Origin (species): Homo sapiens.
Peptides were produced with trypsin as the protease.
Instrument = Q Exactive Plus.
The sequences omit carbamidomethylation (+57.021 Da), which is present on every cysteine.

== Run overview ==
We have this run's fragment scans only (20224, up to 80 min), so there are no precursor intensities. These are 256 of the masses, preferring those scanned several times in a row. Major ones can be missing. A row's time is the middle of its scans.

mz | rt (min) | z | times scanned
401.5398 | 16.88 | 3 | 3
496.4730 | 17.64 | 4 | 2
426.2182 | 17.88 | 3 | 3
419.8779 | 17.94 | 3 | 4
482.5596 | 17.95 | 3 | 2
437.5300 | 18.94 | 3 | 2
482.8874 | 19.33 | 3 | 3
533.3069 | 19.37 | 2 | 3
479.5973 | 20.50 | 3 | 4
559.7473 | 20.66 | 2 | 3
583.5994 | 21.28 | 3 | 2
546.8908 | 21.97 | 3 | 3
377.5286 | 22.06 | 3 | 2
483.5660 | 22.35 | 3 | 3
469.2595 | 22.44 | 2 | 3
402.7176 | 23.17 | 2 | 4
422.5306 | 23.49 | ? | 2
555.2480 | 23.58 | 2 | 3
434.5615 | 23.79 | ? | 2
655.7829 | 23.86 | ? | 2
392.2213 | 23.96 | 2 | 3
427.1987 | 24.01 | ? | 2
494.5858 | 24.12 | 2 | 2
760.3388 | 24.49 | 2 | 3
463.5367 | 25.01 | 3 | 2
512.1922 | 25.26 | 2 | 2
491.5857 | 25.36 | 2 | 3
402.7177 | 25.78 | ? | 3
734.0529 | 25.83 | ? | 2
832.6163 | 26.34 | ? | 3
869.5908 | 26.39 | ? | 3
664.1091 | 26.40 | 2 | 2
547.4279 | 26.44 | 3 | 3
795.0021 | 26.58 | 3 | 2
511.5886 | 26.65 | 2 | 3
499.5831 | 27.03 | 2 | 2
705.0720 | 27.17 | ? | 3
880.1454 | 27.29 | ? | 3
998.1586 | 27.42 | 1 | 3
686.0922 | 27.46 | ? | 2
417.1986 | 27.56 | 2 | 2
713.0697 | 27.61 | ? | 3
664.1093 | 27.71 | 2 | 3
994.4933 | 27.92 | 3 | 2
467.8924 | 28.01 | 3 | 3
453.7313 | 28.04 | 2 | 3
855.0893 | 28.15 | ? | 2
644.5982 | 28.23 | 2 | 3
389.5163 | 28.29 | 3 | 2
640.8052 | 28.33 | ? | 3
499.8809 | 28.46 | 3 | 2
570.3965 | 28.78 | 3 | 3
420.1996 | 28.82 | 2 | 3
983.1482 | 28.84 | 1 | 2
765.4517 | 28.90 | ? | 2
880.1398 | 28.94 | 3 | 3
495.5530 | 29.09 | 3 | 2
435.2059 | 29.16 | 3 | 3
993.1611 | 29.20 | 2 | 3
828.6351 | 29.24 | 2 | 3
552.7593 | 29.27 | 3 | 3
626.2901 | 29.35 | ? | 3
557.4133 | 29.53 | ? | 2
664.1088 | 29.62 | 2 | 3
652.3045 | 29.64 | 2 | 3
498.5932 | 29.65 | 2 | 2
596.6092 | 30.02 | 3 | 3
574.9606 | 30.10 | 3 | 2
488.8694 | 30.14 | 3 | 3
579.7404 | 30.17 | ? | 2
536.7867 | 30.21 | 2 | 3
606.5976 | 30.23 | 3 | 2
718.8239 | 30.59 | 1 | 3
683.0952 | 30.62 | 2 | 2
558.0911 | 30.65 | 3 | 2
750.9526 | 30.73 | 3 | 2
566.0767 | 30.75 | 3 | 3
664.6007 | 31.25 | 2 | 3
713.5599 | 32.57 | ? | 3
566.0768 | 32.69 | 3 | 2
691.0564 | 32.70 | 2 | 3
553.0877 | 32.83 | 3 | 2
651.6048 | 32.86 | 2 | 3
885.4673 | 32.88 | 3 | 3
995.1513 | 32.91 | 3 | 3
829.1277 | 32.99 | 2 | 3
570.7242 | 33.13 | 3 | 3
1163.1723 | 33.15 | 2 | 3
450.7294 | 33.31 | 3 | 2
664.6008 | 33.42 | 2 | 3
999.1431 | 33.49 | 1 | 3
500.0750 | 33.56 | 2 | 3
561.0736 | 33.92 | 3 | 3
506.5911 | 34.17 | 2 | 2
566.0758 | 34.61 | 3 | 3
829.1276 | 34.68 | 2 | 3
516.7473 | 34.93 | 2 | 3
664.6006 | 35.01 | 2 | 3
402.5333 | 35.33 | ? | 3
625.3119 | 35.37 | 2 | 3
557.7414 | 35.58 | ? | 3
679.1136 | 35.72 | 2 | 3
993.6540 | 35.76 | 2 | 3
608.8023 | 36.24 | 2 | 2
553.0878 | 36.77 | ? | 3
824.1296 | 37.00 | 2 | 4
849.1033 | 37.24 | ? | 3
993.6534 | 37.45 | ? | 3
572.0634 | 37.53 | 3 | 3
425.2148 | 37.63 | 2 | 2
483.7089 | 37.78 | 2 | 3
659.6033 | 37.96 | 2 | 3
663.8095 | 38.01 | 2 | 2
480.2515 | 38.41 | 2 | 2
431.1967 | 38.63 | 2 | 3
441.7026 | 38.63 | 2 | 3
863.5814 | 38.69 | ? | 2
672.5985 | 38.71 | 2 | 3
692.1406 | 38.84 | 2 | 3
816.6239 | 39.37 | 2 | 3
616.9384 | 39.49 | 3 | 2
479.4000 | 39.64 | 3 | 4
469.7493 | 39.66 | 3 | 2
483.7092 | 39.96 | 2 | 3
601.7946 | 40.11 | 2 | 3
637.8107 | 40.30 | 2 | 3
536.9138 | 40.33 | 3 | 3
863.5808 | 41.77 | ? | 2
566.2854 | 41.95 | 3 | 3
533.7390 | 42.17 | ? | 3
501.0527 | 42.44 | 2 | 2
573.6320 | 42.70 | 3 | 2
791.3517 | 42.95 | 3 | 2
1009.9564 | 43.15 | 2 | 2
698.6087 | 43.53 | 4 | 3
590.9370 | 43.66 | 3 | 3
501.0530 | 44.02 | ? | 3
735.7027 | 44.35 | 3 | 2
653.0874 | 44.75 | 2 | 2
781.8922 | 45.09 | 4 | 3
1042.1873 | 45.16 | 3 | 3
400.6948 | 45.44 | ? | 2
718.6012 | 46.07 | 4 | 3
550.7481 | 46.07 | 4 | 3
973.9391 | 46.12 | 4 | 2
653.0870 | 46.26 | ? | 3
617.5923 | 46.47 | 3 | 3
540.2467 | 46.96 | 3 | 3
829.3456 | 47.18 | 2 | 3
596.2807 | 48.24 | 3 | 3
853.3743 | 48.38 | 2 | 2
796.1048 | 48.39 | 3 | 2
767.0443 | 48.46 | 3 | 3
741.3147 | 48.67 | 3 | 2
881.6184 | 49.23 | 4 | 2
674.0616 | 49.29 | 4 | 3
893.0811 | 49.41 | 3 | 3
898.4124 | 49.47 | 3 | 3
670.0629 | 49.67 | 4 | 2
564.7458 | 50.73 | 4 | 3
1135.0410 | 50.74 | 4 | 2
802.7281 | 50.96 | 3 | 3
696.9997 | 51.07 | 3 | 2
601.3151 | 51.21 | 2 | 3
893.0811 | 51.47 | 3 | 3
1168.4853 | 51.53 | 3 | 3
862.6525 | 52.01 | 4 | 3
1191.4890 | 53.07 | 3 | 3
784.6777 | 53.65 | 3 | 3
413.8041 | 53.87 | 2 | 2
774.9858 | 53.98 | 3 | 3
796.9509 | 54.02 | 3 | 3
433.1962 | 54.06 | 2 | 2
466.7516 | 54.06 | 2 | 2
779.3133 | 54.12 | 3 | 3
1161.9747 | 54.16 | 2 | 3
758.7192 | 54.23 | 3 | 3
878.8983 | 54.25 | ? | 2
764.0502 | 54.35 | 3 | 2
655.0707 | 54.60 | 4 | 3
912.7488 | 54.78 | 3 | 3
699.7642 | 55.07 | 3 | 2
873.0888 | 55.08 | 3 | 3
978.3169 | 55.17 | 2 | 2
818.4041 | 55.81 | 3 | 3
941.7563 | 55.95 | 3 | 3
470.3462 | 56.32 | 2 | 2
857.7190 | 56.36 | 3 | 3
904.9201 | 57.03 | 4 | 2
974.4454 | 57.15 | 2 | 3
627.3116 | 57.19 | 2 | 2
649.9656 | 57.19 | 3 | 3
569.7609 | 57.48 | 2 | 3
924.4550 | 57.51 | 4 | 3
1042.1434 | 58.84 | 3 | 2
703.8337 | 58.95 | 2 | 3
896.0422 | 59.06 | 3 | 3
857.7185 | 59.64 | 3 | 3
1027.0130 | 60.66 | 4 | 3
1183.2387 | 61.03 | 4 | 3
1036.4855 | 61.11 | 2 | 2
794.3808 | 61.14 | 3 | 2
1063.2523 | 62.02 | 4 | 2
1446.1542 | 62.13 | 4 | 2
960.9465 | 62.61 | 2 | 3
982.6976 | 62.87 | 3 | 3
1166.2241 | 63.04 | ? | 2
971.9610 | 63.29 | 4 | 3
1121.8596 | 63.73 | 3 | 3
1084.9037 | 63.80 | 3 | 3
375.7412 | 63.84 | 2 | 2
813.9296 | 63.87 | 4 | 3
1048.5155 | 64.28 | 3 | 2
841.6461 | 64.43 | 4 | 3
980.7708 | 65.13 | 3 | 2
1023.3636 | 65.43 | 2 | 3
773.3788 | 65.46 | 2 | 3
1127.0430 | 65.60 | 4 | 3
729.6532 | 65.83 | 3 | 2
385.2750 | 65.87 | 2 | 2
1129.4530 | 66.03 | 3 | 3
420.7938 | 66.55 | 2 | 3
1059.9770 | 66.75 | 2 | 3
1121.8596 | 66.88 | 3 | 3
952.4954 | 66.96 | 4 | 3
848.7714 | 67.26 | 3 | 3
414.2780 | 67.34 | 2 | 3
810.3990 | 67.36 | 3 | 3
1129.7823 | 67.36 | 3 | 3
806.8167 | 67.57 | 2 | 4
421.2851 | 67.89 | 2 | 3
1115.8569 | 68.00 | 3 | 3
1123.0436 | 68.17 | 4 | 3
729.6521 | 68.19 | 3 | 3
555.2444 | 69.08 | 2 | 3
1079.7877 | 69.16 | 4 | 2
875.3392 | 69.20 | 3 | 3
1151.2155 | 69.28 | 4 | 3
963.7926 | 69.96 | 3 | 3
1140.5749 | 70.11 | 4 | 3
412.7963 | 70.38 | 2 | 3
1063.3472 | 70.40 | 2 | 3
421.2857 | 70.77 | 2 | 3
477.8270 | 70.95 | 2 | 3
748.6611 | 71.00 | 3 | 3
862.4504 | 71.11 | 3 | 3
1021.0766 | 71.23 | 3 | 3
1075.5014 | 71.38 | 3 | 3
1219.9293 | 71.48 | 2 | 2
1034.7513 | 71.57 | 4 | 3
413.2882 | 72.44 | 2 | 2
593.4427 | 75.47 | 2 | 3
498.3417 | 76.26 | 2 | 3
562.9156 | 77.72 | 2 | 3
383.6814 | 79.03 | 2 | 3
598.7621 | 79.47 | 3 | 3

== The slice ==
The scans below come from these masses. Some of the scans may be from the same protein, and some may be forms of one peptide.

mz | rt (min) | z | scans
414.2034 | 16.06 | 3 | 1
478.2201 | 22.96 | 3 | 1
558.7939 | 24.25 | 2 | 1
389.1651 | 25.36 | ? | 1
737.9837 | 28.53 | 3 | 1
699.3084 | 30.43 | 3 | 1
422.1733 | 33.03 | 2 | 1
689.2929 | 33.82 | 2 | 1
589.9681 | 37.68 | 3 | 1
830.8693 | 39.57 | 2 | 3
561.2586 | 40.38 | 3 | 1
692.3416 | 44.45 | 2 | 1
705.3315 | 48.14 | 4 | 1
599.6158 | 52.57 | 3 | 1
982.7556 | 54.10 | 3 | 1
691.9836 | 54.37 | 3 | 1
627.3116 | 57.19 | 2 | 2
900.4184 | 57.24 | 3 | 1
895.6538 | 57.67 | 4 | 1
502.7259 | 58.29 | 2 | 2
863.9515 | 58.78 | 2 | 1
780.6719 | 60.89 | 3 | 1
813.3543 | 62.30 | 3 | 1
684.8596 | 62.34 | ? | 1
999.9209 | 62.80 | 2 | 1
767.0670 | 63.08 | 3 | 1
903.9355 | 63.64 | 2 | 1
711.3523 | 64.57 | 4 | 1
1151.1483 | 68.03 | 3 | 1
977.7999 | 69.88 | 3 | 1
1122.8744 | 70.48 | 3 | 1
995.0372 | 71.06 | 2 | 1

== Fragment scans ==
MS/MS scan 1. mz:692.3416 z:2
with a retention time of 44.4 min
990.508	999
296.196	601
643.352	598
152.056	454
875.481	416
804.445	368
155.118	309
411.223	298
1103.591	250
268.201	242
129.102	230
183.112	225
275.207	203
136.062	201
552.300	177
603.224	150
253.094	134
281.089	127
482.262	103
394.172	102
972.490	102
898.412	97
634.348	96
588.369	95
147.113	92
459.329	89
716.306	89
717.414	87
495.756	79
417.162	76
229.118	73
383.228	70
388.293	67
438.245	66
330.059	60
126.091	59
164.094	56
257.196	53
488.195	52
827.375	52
Peptide matches: {"S[Phospho]LLDASEEAIKK": "99%"}
Protein: Vinculin (VCL, P18206)
Fragment ions:
129.10: y1-H2O
147.11: y1
183.11: b2-H3PO4
229.12: internal LD
253.09: a2
257.20: y2-H2O
275.21: y2
281.09: b2
296.20: b3-H3PO4
388.29: y3
394.17: b3
411.22: b4-H3PO4
417.16: internal ASEE
438.25: y8²⁺
459.33: y4
482.26: b5-H3PO4
495.76: y9²⁺
552.30: y10²⁺
588.37: y5
643.35: prec-H3PO4²⁺
717.41: y6
804.45: y7
827.38: b8-H3PO4
875.48: y8
898.41: b9-H3PO4
972.49: y9-H2O
990.51: y9
1103.59: y10

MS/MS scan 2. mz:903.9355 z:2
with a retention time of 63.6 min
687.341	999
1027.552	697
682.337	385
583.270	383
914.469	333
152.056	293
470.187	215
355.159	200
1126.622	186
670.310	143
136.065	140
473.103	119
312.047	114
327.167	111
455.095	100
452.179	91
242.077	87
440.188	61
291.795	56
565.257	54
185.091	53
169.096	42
Peptide matches: {"DGS[Phospho]IDLVINLPNNNTK": "90%"}
Protein: Carbamoyl-phosphate synthase [ammonia], mitochondrial (CPS1, P31327)
Fragment ions:
242.08: b3-H3PO4
355.16: b4-H3PO4
440.19: internal PNNN
470.19: b5-H3PO4
583.27: b6-H3PO4
670.31: y6-NH3
682.34: b7-H3PO4
687.34: y6
914.47: y8
1027.55: y9
1126.62: y10

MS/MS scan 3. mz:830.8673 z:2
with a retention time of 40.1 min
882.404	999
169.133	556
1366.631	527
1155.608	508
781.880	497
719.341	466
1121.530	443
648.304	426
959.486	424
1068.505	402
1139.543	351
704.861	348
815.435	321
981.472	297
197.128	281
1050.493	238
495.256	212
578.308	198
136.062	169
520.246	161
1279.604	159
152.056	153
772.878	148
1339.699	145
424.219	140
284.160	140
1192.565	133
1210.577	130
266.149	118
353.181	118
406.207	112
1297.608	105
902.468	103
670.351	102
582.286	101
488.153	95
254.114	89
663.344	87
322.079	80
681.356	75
Peptide matches: {"PVSS[Phospho]AASVYAGAGGSGSR": "85%", "PVS[Phospho]SAASVYAGAGGSGSR": "10%"}
Too few site-determining ions to place the modification firmly.
Protein: Keratin, type I cytoskeletal 18 (KRT18, P05783) (or a close relative)
Fragment ions, taking the likeliest candidate:
169.13: a2
197.13: b2
266.15: b3-H2O
284.16: b3
353.18: b4-H3PO4
406.21: y4
424.22: b5-H3PO4
495.26: b6-H3PO4
520.25: y6
582.29: b7-H3PO4
648.30: y8
681.36: b8-H3PO4
719.34: y9
781.88: prec-H3PO4²⁺
882.40: y10
981.47: y11
1050.49: y12-H2O
1068.51: y12
1121.53: y13-H2O
1139.54: y13
1192.57: y14-H2O
1210.58: y14
1279.60: y15-H3PO4
1366.63: y16-H3PO4

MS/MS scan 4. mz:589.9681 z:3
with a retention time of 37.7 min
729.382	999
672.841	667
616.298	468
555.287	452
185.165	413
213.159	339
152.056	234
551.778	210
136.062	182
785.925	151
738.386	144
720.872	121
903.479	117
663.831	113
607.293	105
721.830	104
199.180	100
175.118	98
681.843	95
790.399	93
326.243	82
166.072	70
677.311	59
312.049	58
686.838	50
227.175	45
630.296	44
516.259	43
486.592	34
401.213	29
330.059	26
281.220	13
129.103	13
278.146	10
Peptide matches: {"VLLLEANRHS[Phospho]PGPER": "99%"}
Protein: CAP-Gly domain-containing linker protein 2 (CLIP2, Q9UDT6)
Fragment ions:
175.12: y1
185.17: a2
199.18: internal LL-CO
213.16: b2
227.18: internal LL
278.15: y5²⁺
326.24: b3
401.21: y3
516.26: y9-H3PO4²⁺
551.78: y10-H3PO4²⁺
555.29: y5
616.30: y11-H3PO4²⁺
672.84: y12-H3PO4²⁺
721.83: y12²⁺
729.38: y13-H3PO4²⁺
785.93: y14-H3PO4²⁺

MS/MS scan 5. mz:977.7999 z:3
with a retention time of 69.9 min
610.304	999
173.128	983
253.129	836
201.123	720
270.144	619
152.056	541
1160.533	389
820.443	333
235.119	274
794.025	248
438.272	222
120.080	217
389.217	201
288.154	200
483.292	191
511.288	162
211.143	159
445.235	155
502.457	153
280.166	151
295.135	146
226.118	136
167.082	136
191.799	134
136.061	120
Peptide matches: {"SLSFPILNPALSQPSQPS[Phospho]S[Phospho]PLPGSHGR": "35%", "SLSFPILNPALSQPS[Phospho]QPSS[Phospho]PLPGSHGR": "15%", "SLSFPILNPALS[Phospho]QPSQPSS[Phospho]PLPGSHGR": "5%"}
Too few site-determining ions to place the modification firmly.
Protein: RING finger protein 214 (RNF214, Q8ND24), if the peptide is right
Fragment ions, taking the likeliest candidate:
120.08: imm F
173.13: a2
201.12: b2
211.14: internal PI
226.12: internal QP
270.14: b3-H2O
288.15: b3
438.27: internal PILN
445.24: y9-H3PO4²⁺
610.30: y6
820.44: y8

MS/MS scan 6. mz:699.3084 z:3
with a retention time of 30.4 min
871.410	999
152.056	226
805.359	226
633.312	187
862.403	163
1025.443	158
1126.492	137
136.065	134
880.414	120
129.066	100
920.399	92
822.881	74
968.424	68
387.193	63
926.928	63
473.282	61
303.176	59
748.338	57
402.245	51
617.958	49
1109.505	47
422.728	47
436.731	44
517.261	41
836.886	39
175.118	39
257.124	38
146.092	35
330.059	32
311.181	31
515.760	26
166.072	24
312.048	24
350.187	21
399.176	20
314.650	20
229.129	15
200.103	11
Peptide matches: {"GAQPGRHS[Phospho]VTGYGDCAVGAR": "99%"}
Protein: LIM domain-containing protein ajuba (AJUBA, Q96IF1)
Fragment ions:
129.07: b2
175.12: y1
200.10: internal AQ
229.13: a3
257.12: b3
303.18: y3
311.18: internal PGR
387.19: b8-H3PO4²⁺
402.25: y4
436.73: b9-H3PO4²⁺
473.28: y5
515.76: b11-H3PO4²⁺
633.31: y6
748.34: y7
805.36: y8
822.88: y16-H3PO4²⁺
871.41: y17-H3PO4²⁺
920.40: y17²⁺
968.42: y9
1025.44: y10
1126.49: y11

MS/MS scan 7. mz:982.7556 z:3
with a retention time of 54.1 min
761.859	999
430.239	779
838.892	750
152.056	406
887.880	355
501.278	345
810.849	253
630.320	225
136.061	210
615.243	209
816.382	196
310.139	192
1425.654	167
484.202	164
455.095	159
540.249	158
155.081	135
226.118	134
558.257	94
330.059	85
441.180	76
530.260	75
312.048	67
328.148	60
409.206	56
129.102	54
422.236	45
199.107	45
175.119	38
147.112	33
Peptide matches: {"MPETVPQEEMPGPPLNSES[Phospho]GEEAPTGR": "55%", "MPETVPQEEMPGPPLNS[Phospho]ESGEEAPTGR": "35%"}
Too few site-determining ions to place the modification firmly.
Protein: DNA-directed RNA polymerase I subunit RPA34 (POLR1G, O15446)
Fragment ions, taking the likeliest candidate:
155.08: internal PG
175.12: y1
199.11: internal PT
226.12: internal PQ
310.14: internal PET-H2O
328.15: internal PET
422.24: internal PPLN
430.24: y4
441.18: b4-H2O
484.20: internal PQEE
501.28: y5
530.26: a5
540.25: b5-H2O
558.26: b5
615.24: internal PQEEM
630.32: y6
761.86: y15-H3PO4²⁺
810.85: y15²⁺
816.38: y8
838.89: y17-H3PO4²⁺
887.88: y17²⁺
1425.65: y14-H3PO4

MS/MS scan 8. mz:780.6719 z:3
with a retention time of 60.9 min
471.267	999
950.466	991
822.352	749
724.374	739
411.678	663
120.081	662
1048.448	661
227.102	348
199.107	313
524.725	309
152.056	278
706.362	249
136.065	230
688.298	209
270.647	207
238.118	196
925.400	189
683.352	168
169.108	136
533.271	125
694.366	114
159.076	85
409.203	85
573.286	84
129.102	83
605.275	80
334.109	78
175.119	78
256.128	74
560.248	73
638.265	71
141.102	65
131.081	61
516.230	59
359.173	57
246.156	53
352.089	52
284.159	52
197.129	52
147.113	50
Peptide matches: {"SAMDSPVPASMFAPEPSS[Phospho]PGAAR": "90%"}
Protein: GTP-binding protein 1 (GTPBP1, O00178)
Fragment ions:
120.08: imm F
131.08: a2
159.08: b2
175.12: y1
197.13: internal PV
199.11: internal PE-CO
227.10: internal PE
238.12: internal PAS-H2O
246.16: y2
256.13: internal PAS
270.65: y6-H3PO4²⁺
284.16: internal SPV
334.11: internal MDS
352.09: internal PSS[Phospho]
411.68: y8²⁺
471.27: y5
524.73: y10²⁺
560.25: y11²⁺
605.28: internal PASMFA
638.27: y6
688.30: b7
724.37: y8-H3PO4
822.35: y8
925.40: b10-H2O
950.47: y10-H3PO4
1048.45: y10

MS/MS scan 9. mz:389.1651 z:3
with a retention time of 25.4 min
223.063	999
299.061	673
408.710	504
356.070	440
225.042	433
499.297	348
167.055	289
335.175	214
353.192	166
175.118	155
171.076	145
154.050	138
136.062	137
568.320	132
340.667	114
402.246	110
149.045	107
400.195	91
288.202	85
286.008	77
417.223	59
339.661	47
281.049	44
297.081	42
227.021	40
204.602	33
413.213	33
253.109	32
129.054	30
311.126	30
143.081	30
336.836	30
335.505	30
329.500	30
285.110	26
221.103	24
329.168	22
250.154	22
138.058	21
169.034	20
Peptide matches: {"SM[Oxidation]QHS[Phospho]PNLR": "99%"}
Protein: Nebulette (NEBL, O76041)
Fragment ions:
171.08: b2-CH4SO
175.12: y1
250.15: y4²⁺
285.11: b5-H3PO4²⁺
288.20: y2
353.19: y6-H3PO4²⁺
402.25: y3
417.22: y7-H3PO4²⁺
499.30: y4
568.32: y5-H3PO4

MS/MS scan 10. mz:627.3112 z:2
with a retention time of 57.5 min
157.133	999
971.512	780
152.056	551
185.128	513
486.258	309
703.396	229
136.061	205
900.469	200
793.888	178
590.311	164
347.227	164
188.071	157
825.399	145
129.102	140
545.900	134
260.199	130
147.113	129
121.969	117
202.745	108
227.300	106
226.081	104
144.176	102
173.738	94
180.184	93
Peptide matches: {"ALAS[Phospho]QLQDSLK": "99%"}
Protein: Vinculin (VCL, P18206)
Fragment ions:
129.10: y1-H2O
147.11: y1
157.13: a2
185.13: b2
260.20: y2
347.23: y3
486.26: y9-H3PO4²⁺
590.31: y5
703.40: y6
900.47: y8-H3PO4
971.51: y9-H3PO4

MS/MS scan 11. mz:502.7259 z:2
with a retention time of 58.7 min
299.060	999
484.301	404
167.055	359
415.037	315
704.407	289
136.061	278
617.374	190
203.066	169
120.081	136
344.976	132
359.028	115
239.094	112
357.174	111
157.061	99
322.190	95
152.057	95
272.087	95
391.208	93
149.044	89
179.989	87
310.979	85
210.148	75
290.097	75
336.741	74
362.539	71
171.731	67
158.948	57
Peptide matches: {"SDSLLS[Phospho]FR": "99%"}
Protein: Cdc42 effector protein 1 (CDC42EP1, Q00587)
Fragment ions:
120.08: imm F
203.07: b2
272.09: b3-H2O
290.10: b3
322.19: y2
391.21: y3-H3PO4
617.37: y5-H3PO4
704.41: y6-H3PO4

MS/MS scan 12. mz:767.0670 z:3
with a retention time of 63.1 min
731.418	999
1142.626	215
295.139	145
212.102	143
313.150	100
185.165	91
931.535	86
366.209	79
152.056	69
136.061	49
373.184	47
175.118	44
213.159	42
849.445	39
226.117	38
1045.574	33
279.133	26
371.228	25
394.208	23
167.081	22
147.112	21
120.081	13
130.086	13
Peptide matches: {"LVGTPNPST[Phospho]PLPNTVPQFIAR": "60%", "LVGTPNPS[Phospho]TPLPNTVPQFIAR": "25%"}
Too few site-determining ions to place the modification firmly.
Protein: RNA-binding protein with multiple splicing (RBPMS, Q93062)
Fragment ions, taking the likeliest candidate:
120.08: imm F
175.12: y1
185.17: a2
212.10: internal PN
213.16: b2
226.12: internal PQ
295.14: internal TPN-H2O
313.15: internal TPN
366.21: y6²⁺
371.23: b4
373.18: internal PQF
731.42: y6
849.45: b9-H3PO4
931.54: y8
1045.57: y9
1142.63: y10

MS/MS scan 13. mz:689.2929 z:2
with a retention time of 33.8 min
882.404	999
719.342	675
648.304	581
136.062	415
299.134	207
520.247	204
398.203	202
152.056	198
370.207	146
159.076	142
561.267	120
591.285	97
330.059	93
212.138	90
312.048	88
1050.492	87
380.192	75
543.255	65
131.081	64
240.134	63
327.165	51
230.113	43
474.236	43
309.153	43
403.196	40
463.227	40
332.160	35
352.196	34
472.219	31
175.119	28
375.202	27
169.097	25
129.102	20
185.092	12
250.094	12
Compared with scan 3, the neutral mass is about 283.15 Da lighter. The peaks in common include scan 3's y6, y8, y9 and y10.
Peptide matches: {"SAAS[Phospho]VYAGAGGSGSR": "99%"}
Protein: Keratin, type I cytoskeletal 18 (KRT18, P05783) (or a close relative)
Fragment ions:
131.08: a2
159.08: b2
175.12: y1
230.11: b3
299.13: b4-H3PO4
398.20: b5-H3PO4
463.23: y5
520.25: y6
561.27: b6-H3PO4
591.29: y7
648.30: y8
719.34: y9
882.40: y10
1050.49: y12-H3PO4

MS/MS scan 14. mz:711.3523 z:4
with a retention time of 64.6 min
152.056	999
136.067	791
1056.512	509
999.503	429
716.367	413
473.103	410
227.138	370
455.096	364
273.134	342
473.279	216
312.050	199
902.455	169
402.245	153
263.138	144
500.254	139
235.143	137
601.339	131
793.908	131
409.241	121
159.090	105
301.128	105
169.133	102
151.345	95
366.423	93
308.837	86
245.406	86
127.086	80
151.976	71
Peptide matches: {"[Acetyl]-ALVTVSRS[Phospho]PPGSGASTPVGPWDQAVQR": "40%", "[Acetyl]-ALVT[Phospho]VSRSPPGSGASTPVGPWDQAVQR": "30%", "[Acetyl]-ALVTVS[Phospho]RSPPGSGASTPVGPWDQAVQR": "5%", "[Acetyl]-ALVTVSRSPPGSGAST[Phospho]PVGPWDQAVQR": "5%"}
Too few site-determining ions to place the modification firmly.
Protein: Protein phosphatase Slingshot homolog 3 (SSH3, Q8TE77)
Fragment ions, taking the likeliest candidate:
159.09: imm W
227.14: b2
402.25: y3
409.24: b4-H2O
473.28: y4
500.25: y8²⁺
601.34: y5
716.37: y6
902.46: y7
999.50: y8
1056.51: y9

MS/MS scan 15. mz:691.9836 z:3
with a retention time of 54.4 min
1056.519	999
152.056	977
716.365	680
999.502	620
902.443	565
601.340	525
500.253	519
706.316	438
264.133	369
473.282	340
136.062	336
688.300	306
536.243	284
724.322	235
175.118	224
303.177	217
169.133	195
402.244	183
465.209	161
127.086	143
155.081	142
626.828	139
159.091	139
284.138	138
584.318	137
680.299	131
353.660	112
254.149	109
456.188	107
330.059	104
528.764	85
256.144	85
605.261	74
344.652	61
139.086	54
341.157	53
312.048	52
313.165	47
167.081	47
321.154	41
Peptide matches: {"S[Phospho]PPGSGASTPVGPWDQAVQR": "95%"}
Protein: Protein phosphatase Slingshot homolog 3 (SSH3, Q8TE77)
Fragment ions:
127.09: internal PG-CO
155.08: internal PG
159.09: imm W
167.08: b2-H3PO4
175.12: y1
254.15: internal PVG
256.14: internal PW-CO
264.13: b3-H3PO4
284.14: internal PW
303.18: y2
321.15: b4-H3PO4
341.16: internal GPW
402.24: y3
456.19: internal GPWD
465.21: b6-H3PO4
473.28: y4
500.25: y8²⁺
528.76: y9²⁺
536.24: b7-H3PO4
584.32: y5-NH3
601.34: y5
626.83: y11²⁺
716.37: y6
724.32: b9-H3PO4
902.44: y7
999.50: y8
1056.52: y9

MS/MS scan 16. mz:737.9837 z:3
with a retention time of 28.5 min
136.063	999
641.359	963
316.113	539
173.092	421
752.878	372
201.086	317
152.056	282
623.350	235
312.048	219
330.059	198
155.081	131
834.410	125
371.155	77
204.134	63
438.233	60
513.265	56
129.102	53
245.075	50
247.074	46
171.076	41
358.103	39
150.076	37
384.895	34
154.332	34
Peptide matches: {"AEDMYSAQSHQAAT[Phospho]PPKDGK": "75%", "AEDMYS[Phospho]AQSHQAATPPKDGK": "10%", "AEDMYSAQS[Phospho]HQAATPPKDGK": "5%"}
Too few site-determining ions to place the modification firmly.
Protein: G-protein coupled receptor family C group 5 member C (GPRC5C, Q9NQ84)
Fragment ions, taking the likeliest candidate:
129.10: y1-H2O
173.09: a2
201.09: b2
204.13: y2
245.08: internal ED
247.07: internal DM
316.11: b3
438.23: internal PPKD
623.35: y6-H2O
641.36: y6
752.88: y15-H3PO4²⁺
834.41: y16-H3PO4²⁺

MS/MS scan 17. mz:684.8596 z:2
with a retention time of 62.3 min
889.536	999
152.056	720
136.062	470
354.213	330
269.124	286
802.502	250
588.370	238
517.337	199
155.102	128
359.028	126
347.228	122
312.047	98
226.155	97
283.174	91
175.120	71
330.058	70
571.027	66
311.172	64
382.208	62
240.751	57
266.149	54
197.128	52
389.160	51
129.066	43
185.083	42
Peptide matches: {"AGAS[Phospho]ISTLAGLSLK": "99%"}
Protein: Dynactin subunit 4 (DCTN4, Q9UJW0)
Fragment ions:
129.07: b2
269.12: b4-H3PO4
347.23: y3
382.21: b5-H3PO4
517.34: y5
588.37: y6
802.50: y8
889.54: y9

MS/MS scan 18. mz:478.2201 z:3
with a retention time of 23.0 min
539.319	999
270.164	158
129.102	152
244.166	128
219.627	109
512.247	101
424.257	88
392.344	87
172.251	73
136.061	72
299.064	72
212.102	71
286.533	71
Peptide matches: {"KGNS[Phospho]PNSEPPTPK": "50%", "KGNSPNS[Phospho]EPPTPK": "10%"}
Too few site-determining ions to place the modification firmly.
Protein: Protein PRRC2A (PRRC2A, P48634), if the peptide is right
Fragment ions, taking the likeliest candidate:
129.10: y1-H2O
212.10: internal PN
244.17: y2
270.16: y5²⁺
424.26: y4-H2O
539.32: y5

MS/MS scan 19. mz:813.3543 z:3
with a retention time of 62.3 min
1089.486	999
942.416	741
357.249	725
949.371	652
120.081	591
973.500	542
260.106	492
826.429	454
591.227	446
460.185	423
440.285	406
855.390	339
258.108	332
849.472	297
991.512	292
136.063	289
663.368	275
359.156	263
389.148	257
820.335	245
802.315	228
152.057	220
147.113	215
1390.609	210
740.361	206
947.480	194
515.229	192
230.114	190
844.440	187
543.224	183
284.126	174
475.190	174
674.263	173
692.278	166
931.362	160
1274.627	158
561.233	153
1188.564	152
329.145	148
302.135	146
Peptide matches: {"MQEAMTQEVSDVFSDTTT[Phospho]PIK": "95%"}
Protein: Vinculin (VCL, P18206)
Fragment ions:
120.08: imm F
147.11: y1
230.11: internal TQ
258.11: internal QE
260.11: b2
284.13: internal VSD-H2O
302.14: internal VSD
329.15: internal QEA
357.25: y3
359.16: internal TQE
389.15: b3
440.29: y4-H3PO4
460.19: b4
591.23: b5
674.26: b6-H2O
692.28: b6
740.36: y6
802.32: b7-H2O
820.34: b7
844.44: y8-H3PO4
855.39: y7
931.36: b8-H2O
942.42: y8
949.37: b8
991.51: y9-H3PO4
1089.49: y9
1188.56: y10
1390.61: y12

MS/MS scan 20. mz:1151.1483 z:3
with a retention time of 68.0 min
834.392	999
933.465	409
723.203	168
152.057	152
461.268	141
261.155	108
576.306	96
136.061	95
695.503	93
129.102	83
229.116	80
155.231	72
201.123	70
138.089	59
Peptide matches: {"LDLDSSTASFDPPSDMDS[Phospho]EAEDLVGNSDSLNK": "10%", "LDLDS[Phospho]STASFDPPSDMDSEAEDLVGNSDSLNK": "10%", "LDLDSSTAS[Phospho]FDPPSDMDSEAEDLVGNSDSLNK": "10%", "LDLDSSTASFDPPS[Phospho]DMDSEAEDLVGNSDSLNK": "10%"}
Too few site-determining ions to place the modification firmly.
Protein: Golgin subfamily A member 4 (GOLGA4, Q13439), if the peptide is right
Fragment ions, taking the likeliest candidate:
129.10: y1-H2O
201.12: a2
229.12: b2
261.16: y2
461.27: y4
576.31: y5
834.39: y8
933.47: y9

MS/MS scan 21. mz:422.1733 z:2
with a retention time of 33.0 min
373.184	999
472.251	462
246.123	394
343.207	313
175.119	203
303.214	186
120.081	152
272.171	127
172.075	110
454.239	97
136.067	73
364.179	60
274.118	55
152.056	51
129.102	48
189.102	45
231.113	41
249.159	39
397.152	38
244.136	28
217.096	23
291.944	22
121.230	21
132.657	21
Peptide matches: {"GS[Phospho]FEAPR": "99%"}
Protein: LIM domain-containing protein ajuba (AJUBA, Q96IF1)
Fragment ions:
120.08: imm F
175.12: y1
272.17: y2
274.12: b3-H3PO4
343.21: y3
373.18: prec-H3PO4²⁺
454.24: y4-H2O
472.25: y4

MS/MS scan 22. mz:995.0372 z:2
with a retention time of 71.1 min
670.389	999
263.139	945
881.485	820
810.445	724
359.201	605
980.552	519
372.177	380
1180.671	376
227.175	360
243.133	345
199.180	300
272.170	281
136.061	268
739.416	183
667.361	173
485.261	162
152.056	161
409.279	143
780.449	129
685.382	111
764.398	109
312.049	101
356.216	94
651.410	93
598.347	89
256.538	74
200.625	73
Peptide matches: {"IIIEELSLVAAS[Phospho]PTLSPR": "99%"}
Protein: Serine/threonine-protein kinase N2 (PKN2, Q16513)
Fragment ions:
199.18: a2
227.18: b2
243.13: internal IE
272.17: y2
356.22: internal IIE
359.20: y3
372.18: internal IEE
485.26: internal IIEE
598.35: b5
670.39: y6
739.42: y7-H3PO4
780.45: b7-H2O
810.45: y8-H3PO4
881.49: y9-H3PO4
980.55: y10-H3PO4
1180.67: y12-H3PO4

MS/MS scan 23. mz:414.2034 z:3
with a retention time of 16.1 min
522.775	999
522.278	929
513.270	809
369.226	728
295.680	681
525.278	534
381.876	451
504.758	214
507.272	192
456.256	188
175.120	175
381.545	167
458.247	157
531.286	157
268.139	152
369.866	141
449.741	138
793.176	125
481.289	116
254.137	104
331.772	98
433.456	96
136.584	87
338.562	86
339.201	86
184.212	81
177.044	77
Peptide matches: unassigned

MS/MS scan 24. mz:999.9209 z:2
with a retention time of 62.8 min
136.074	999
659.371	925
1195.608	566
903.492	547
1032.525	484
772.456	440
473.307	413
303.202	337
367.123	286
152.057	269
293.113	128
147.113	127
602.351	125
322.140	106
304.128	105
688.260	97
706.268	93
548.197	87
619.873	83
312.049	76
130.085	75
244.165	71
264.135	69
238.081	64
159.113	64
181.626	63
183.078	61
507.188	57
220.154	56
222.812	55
Peptide matches: {"TGYES[Phospho]GEYEMLGEGLGVK": "95%"}
Protein: Dynactin subunit 2 (DCTN2, Q13561)
Fragment ions:
130.09: y1-NH3
136.07: imm Y
147.11: y1
293.11: internal YE
303.20: y3
304.13: b3-H2O
322.14: b3
473.31: y5
602.35: y6
659.37: y7
706.27: b7-H3PO4
772.46: y8
903.49: y9
1195.61: y11

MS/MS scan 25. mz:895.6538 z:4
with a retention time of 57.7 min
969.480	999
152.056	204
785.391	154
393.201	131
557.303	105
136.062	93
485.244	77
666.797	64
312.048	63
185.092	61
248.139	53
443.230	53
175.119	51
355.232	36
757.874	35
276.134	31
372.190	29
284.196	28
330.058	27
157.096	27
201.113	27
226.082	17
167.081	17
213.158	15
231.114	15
Peptide matches: unassigned

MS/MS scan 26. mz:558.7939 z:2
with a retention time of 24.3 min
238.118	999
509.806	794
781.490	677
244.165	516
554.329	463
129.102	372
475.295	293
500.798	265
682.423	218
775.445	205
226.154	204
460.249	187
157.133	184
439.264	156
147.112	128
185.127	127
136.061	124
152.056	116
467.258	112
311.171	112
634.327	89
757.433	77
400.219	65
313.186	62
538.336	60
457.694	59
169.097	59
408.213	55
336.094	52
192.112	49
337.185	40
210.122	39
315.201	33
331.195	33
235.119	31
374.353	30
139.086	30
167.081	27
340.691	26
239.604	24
Peptide matches: {"S[Phospho]PAVKPAAAPK": "99%"}
Protein: Nucleolar and coiled-body phosphoprotein 1 (NOLC1, Q14978)
Fragment ions:
129.10: y1-H2O
147.11: y1
167.08: b2-H3PO4
169.10: internal PA
226.15: y2-H2O
238.12: b3-H3PO4
244.17: y2
311.17: internal PAAA
315.20: y3
336.09: b3
337.19: b4-H3PO4
475.30: y10²⁺
509.81: prec-H3PO4²⁺
554.33: y6
682.42: y7
775.45: b9-H3PO4
781.49: y8

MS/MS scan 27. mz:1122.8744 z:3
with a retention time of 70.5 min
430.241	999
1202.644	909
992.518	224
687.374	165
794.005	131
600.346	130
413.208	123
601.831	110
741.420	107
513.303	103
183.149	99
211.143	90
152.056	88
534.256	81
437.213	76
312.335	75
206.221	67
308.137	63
Peptide matches: {"VSTSPVGLPSIDPSGSS[Phospho]PSSSSAPLASFSGIPGTR": "20%", "VSTSPVGLPS[Phospho]IDPSGSSPSSSSAPLASFSGIPGTR": "5%", "VSTSPVGLPSIDPSGSSPSSS[Phospho]SAPLASFSGIPGTR": "5%", "VSTSPVGLPSIDPSGSSPSS[Phospho]SSAPLASFSGIPGTR": "5%"}
Too few site-determining ions to place the modification firmly.
Protein: Isoform 6 of Ankyrin repeat and KH domain-containing protein 1 (ANKHD1, Q8IWZ3-6) (or a close relative), if the peptide is right
Fragment ions, taking the likeliest candidate:
183.15: internal LP-CO
211.14: internal LP
413.21: y4-NH3
430.24: y4
600.35: y6
601.83: y12²⁺
687.37: y7
741.42: b8
992.52: y10
1202.64: y12

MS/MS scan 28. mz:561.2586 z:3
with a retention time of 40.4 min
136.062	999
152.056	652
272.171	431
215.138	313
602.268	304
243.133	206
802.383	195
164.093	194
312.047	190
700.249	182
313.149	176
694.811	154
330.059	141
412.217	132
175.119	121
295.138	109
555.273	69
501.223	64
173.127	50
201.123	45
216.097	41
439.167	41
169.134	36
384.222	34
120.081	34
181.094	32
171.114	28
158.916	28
Peptide matches: {"LEPTNVQTVTCS[Phospho]PR": "99%"}
Protein: Cell division control protein 6 homolog (CDC6, Q99741)
Fragment ions:
175.12: y1
215.14: a2
243.13: b2
272.17: y2
295.14: internal PTN-H2O
313.15: internal PTN
412.22: internal PTNV
439.17: y3
501.22: y4-H3PO4
555.27: b5
602.27: y5-H3PO4
700.25: y5
802.38: y7-H3PO4

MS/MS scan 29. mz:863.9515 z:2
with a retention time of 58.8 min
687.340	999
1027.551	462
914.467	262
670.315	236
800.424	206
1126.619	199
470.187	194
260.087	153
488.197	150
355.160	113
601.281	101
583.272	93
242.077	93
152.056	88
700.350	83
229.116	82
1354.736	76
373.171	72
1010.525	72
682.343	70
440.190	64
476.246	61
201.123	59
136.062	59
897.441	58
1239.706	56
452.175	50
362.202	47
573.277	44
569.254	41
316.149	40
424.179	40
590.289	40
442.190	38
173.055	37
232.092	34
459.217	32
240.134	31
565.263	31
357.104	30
Relative to scan 2, the neutral mass is about 79.97 Da lighter. Recurring here: that scan's y6, y8, y9 and y10.
Peptide matches: {"DGSIDLVINLPNNNTK": "99%"}
Protein: Carbamoyl-phosphate synthase [ammonia], mitochondrial (CPS1, P31327)
Fragment ions:
173.06: b2
201.12: internal SI
229.12: internal ID
232.09: a3
242.08: b3-H2O
260.09: b3
316.15: internal SID
355.16: b4-H2O
362.20: y3
373.17: b4
440.19: internal PNNN
459.22: y4-NH3
470.19: b5-H2O
476.25: y4
488.20: b5
583.27: b6-H2O
590.29: y5
601.28: b6
670.32: y6-NH3
682.34: b7-H2O
687.34: y6
700.35: b7
800.42: y7
897.44: y8-NH3
914.47: y8
1010.53: y9-NH3
1027.55: y9
1126.62: y10
1239.71: y11
1354.74: y12

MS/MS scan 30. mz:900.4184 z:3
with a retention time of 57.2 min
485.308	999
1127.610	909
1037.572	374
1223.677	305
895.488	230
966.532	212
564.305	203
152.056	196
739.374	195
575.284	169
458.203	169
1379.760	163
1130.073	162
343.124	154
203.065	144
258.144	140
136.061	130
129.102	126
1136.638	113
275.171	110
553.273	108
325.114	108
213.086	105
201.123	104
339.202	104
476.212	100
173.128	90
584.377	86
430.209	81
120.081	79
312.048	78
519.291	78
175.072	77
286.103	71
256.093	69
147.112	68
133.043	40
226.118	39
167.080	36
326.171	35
Peptide matches: {"DSAS[Phospho]PSTSSFCLGVSVAASSHVPIQK": "85%"}
Protein: Cullin-4B (CUL4B, Q13620)
Fragment ions:
120.08: imm F
129.10: y1-H2O
133.04: imm C(cam)
147.11: y1
175.07: a2
203.07: b2
256.09: b3-H2O
258.14: y2-NH3
275.17: y2
339.20: internal PIQ
343.12: b4-H3PO4
430.21: internal CLGV
485.31: y4
519.29: y10²⁺
584.38: y5
966.53: y9
1037.57: y10
1130.07: y22²⁺
1136.64: y11
1223.68: y12
1379.76: y14

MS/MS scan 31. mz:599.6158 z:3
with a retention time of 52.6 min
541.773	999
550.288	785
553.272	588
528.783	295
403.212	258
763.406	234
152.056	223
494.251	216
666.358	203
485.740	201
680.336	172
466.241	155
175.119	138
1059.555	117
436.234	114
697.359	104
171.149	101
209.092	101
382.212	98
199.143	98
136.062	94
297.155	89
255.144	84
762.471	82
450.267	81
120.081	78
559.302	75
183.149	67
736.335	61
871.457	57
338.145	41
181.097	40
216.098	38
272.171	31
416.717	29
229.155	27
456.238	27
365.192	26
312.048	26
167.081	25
Peptide matches: {"QPAQSQNLS[Phospho]PLSGFSR": "98%"}
Protein: Cingulin (CGN, Q9P2M7)
Fragment ions:
120.08: imm F
175.12: y1
209.09: b2-NH3
297.16: b3
382.21: y7²⁺
416.72: y8-H3PO4²⁺
466.24: y4
553.27: y5
666.36: y6
736.34: b7-H2O
763.41: y7
1059.56: y10-H3PO4

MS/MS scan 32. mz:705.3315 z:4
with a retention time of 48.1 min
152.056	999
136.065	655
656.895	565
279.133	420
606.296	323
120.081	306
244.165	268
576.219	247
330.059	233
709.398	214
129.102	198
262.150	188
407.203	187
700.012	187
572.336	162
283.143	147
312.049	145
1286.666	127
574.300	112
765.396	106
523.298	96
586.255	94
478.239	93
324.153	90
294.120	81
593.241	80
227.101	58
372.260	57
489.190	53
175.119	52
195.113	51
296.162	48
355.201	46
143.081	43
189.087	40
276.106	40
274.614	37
Peptide matches: {"S[Phospho]HSLAQPPEFDSGVETFSIHAEKPK": "70%", "SHS[Phospho]LAQPPEFDSGVETFSIHAEKPK": "15%"}
Too few site-determining ions to place the modification firmly.
Protein: Tight junction protein 1 (TJP1, Q07157)
Fragment ions, taking the likeliest candidate:
120.08: imm F
129.10: y1-H2O
244.17: y2
294.12: b3-H3PO4
324.15: internal PPE
355.20: y6²⁺
372.26: y3
407.20: b4-H3PO4
478.24: b5-H3PO4
572.34: y5
576.22: b5
606.30: b6-H3PO4
709.40: y6
765.40: y14²⁺
1286.67: y11

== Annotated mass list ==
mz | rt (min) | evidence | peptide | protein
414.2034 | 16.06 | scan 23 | unknown | -
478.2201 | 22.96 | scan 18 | KGNS[Phospho]PNSEPPTPK (uncertain) | PRRC2A, if the peptide is right
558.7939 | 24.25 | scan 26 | S[Phospho]PAVKPAAAPK | NOLC1
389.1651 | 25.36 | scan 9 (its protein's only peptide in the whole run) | SM[Oxidation]QHS[Phospho]PNLR | NEBL (rests on one peptide)
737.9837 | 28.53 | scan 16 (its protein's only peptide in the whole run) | AEDMYSAQSHQAAT[Phospho]PPKDGK (site uncertain) | GPRC5C (rests on one peptide)
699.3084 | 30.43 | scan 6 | GAQPGRHS[Phospho]VTGYGDCAVGAR | AJUBA
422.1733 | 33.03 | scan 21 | GS[Phospho]FEAPR | AJUBA
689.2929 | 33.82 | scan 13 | SAAS[Phospho]VYAGAGGSGSR | KRT18 (or a close relative)
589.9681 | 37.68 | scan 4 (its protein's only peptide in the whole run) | VLLLEANRHS[Phospho]PGPER | CLIP2 (rests on one peptide)
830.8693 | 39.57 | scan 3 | PVSS[Phospho]AASVYAGAGGSGSR (site uncertain) | KRT18 (or a close relative)
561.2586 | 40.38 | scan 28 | LEPTNVQTVTCS[Phospho]PR | CDC6
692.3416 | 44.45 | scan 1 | S[Phospho]LLDASEEAIKK | VCL
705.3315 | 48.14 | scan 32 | S[Phospho]HSLAQPPEFDSGVETFSIHAEKPK (site uncertain) | TJP1
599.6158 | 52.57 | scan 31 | QPAQSQNLS[Phospho]PLSGFSR | CGN
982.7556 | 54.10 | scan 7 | MPETVPQEEMPGPPLNSES[Phospho]GEEAPTGR (site uncertain) | POLR1G
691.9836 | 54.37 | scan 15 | S[Phospho]PPGSGASTPVGPWDQAVQR | SSH3
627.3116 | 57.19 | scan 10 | ALAS[Phospho]QLQDSLK | VCL
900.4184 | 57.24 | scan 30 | DSAS[Phospho]PSTSSFCLGVSVAASSHVPIQK | CUL4B
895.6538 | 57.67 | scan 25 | unknown | -
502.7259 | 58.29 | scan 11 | SDSLLS[Phospho]FR | CDC42EP1
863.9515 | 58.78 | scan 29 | DGSIDLVINLPNNNTK | CPS1
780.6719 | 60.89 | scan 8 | SAMDSPVPASMFAPEPSS[Phospho]PGAAR | GTPBP1
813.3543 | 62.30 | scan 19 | MQEAMTQEVSDVFSDTTT[Phospho]PIK | VCL
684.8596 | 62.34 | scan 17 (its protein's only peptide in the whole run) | AGAS[Phospho]ISTLAGLSLK | DCTN4 (rests on one peptide)
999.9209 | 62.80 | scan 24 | TGYES[Phospho]GEYEMLGEGLGVK | DCTN2
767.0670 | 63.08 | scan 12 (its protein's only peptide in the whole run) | LVGTPNPST[Phospho]PLPNTVPQFIAR (site uncertain) | RBPMS (rests on one peptide)
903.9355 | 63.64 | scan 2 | DGS[Phospho]IDLVINLPNNNTK | CPS1
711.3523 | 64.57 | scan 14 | [Acetyl]-ALVTVSRS[Phospho]PPGSGASTPVGPWDQAVQR (site uncertain) | SSH3
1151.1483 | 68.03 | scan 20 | LDLDSSTASFDPPSDMDS[Phospho]EAEDLVGNSDSLNK (only a guess) | GOLGA4, if the peptide is right
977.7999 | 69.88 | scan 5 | SLSFPILNPALSQPSQPS[Phospho]S[Phospho]PLPGSHGR (only a guess) | RNF214, if the peptide is right
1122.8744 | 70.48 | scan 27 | VSTSPVGLPSIDPSGSS[Phospho]PSSSSAPLASFSGIPGTR (only a guess) | ANKHD1 (or a close relative), if the peptide is right
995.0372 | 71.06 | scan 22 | IIIEELSLVAAS[Phospho]PTLSPR | PKN2

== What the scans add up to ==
- Scans 1, 10 and 19: 3 peptides of Vinculin (VCL, P18206). These scans cover residues 571-581, 587-607 and 721-732 of its 1134 residues.
- Scans 3 and 13: 2 peptides of Keratin, type I cytoskeletal 18 (KRT18, P05783). These scans cover residues 28-45 of its 430 residues.
- Scans 6 and 21: 2 peptides of LIM domain-containing protein ajuba (AJUBA, Q96IF1). These scans cover residues 78-84 and 256-275 of its 538 residues.
- Scans 14 and 15: 2 peptides of Protein phosphatase Slingshot homolog 3 (SSH3, Q8TE77). These scans cover residues 2-28 of its 659 residues.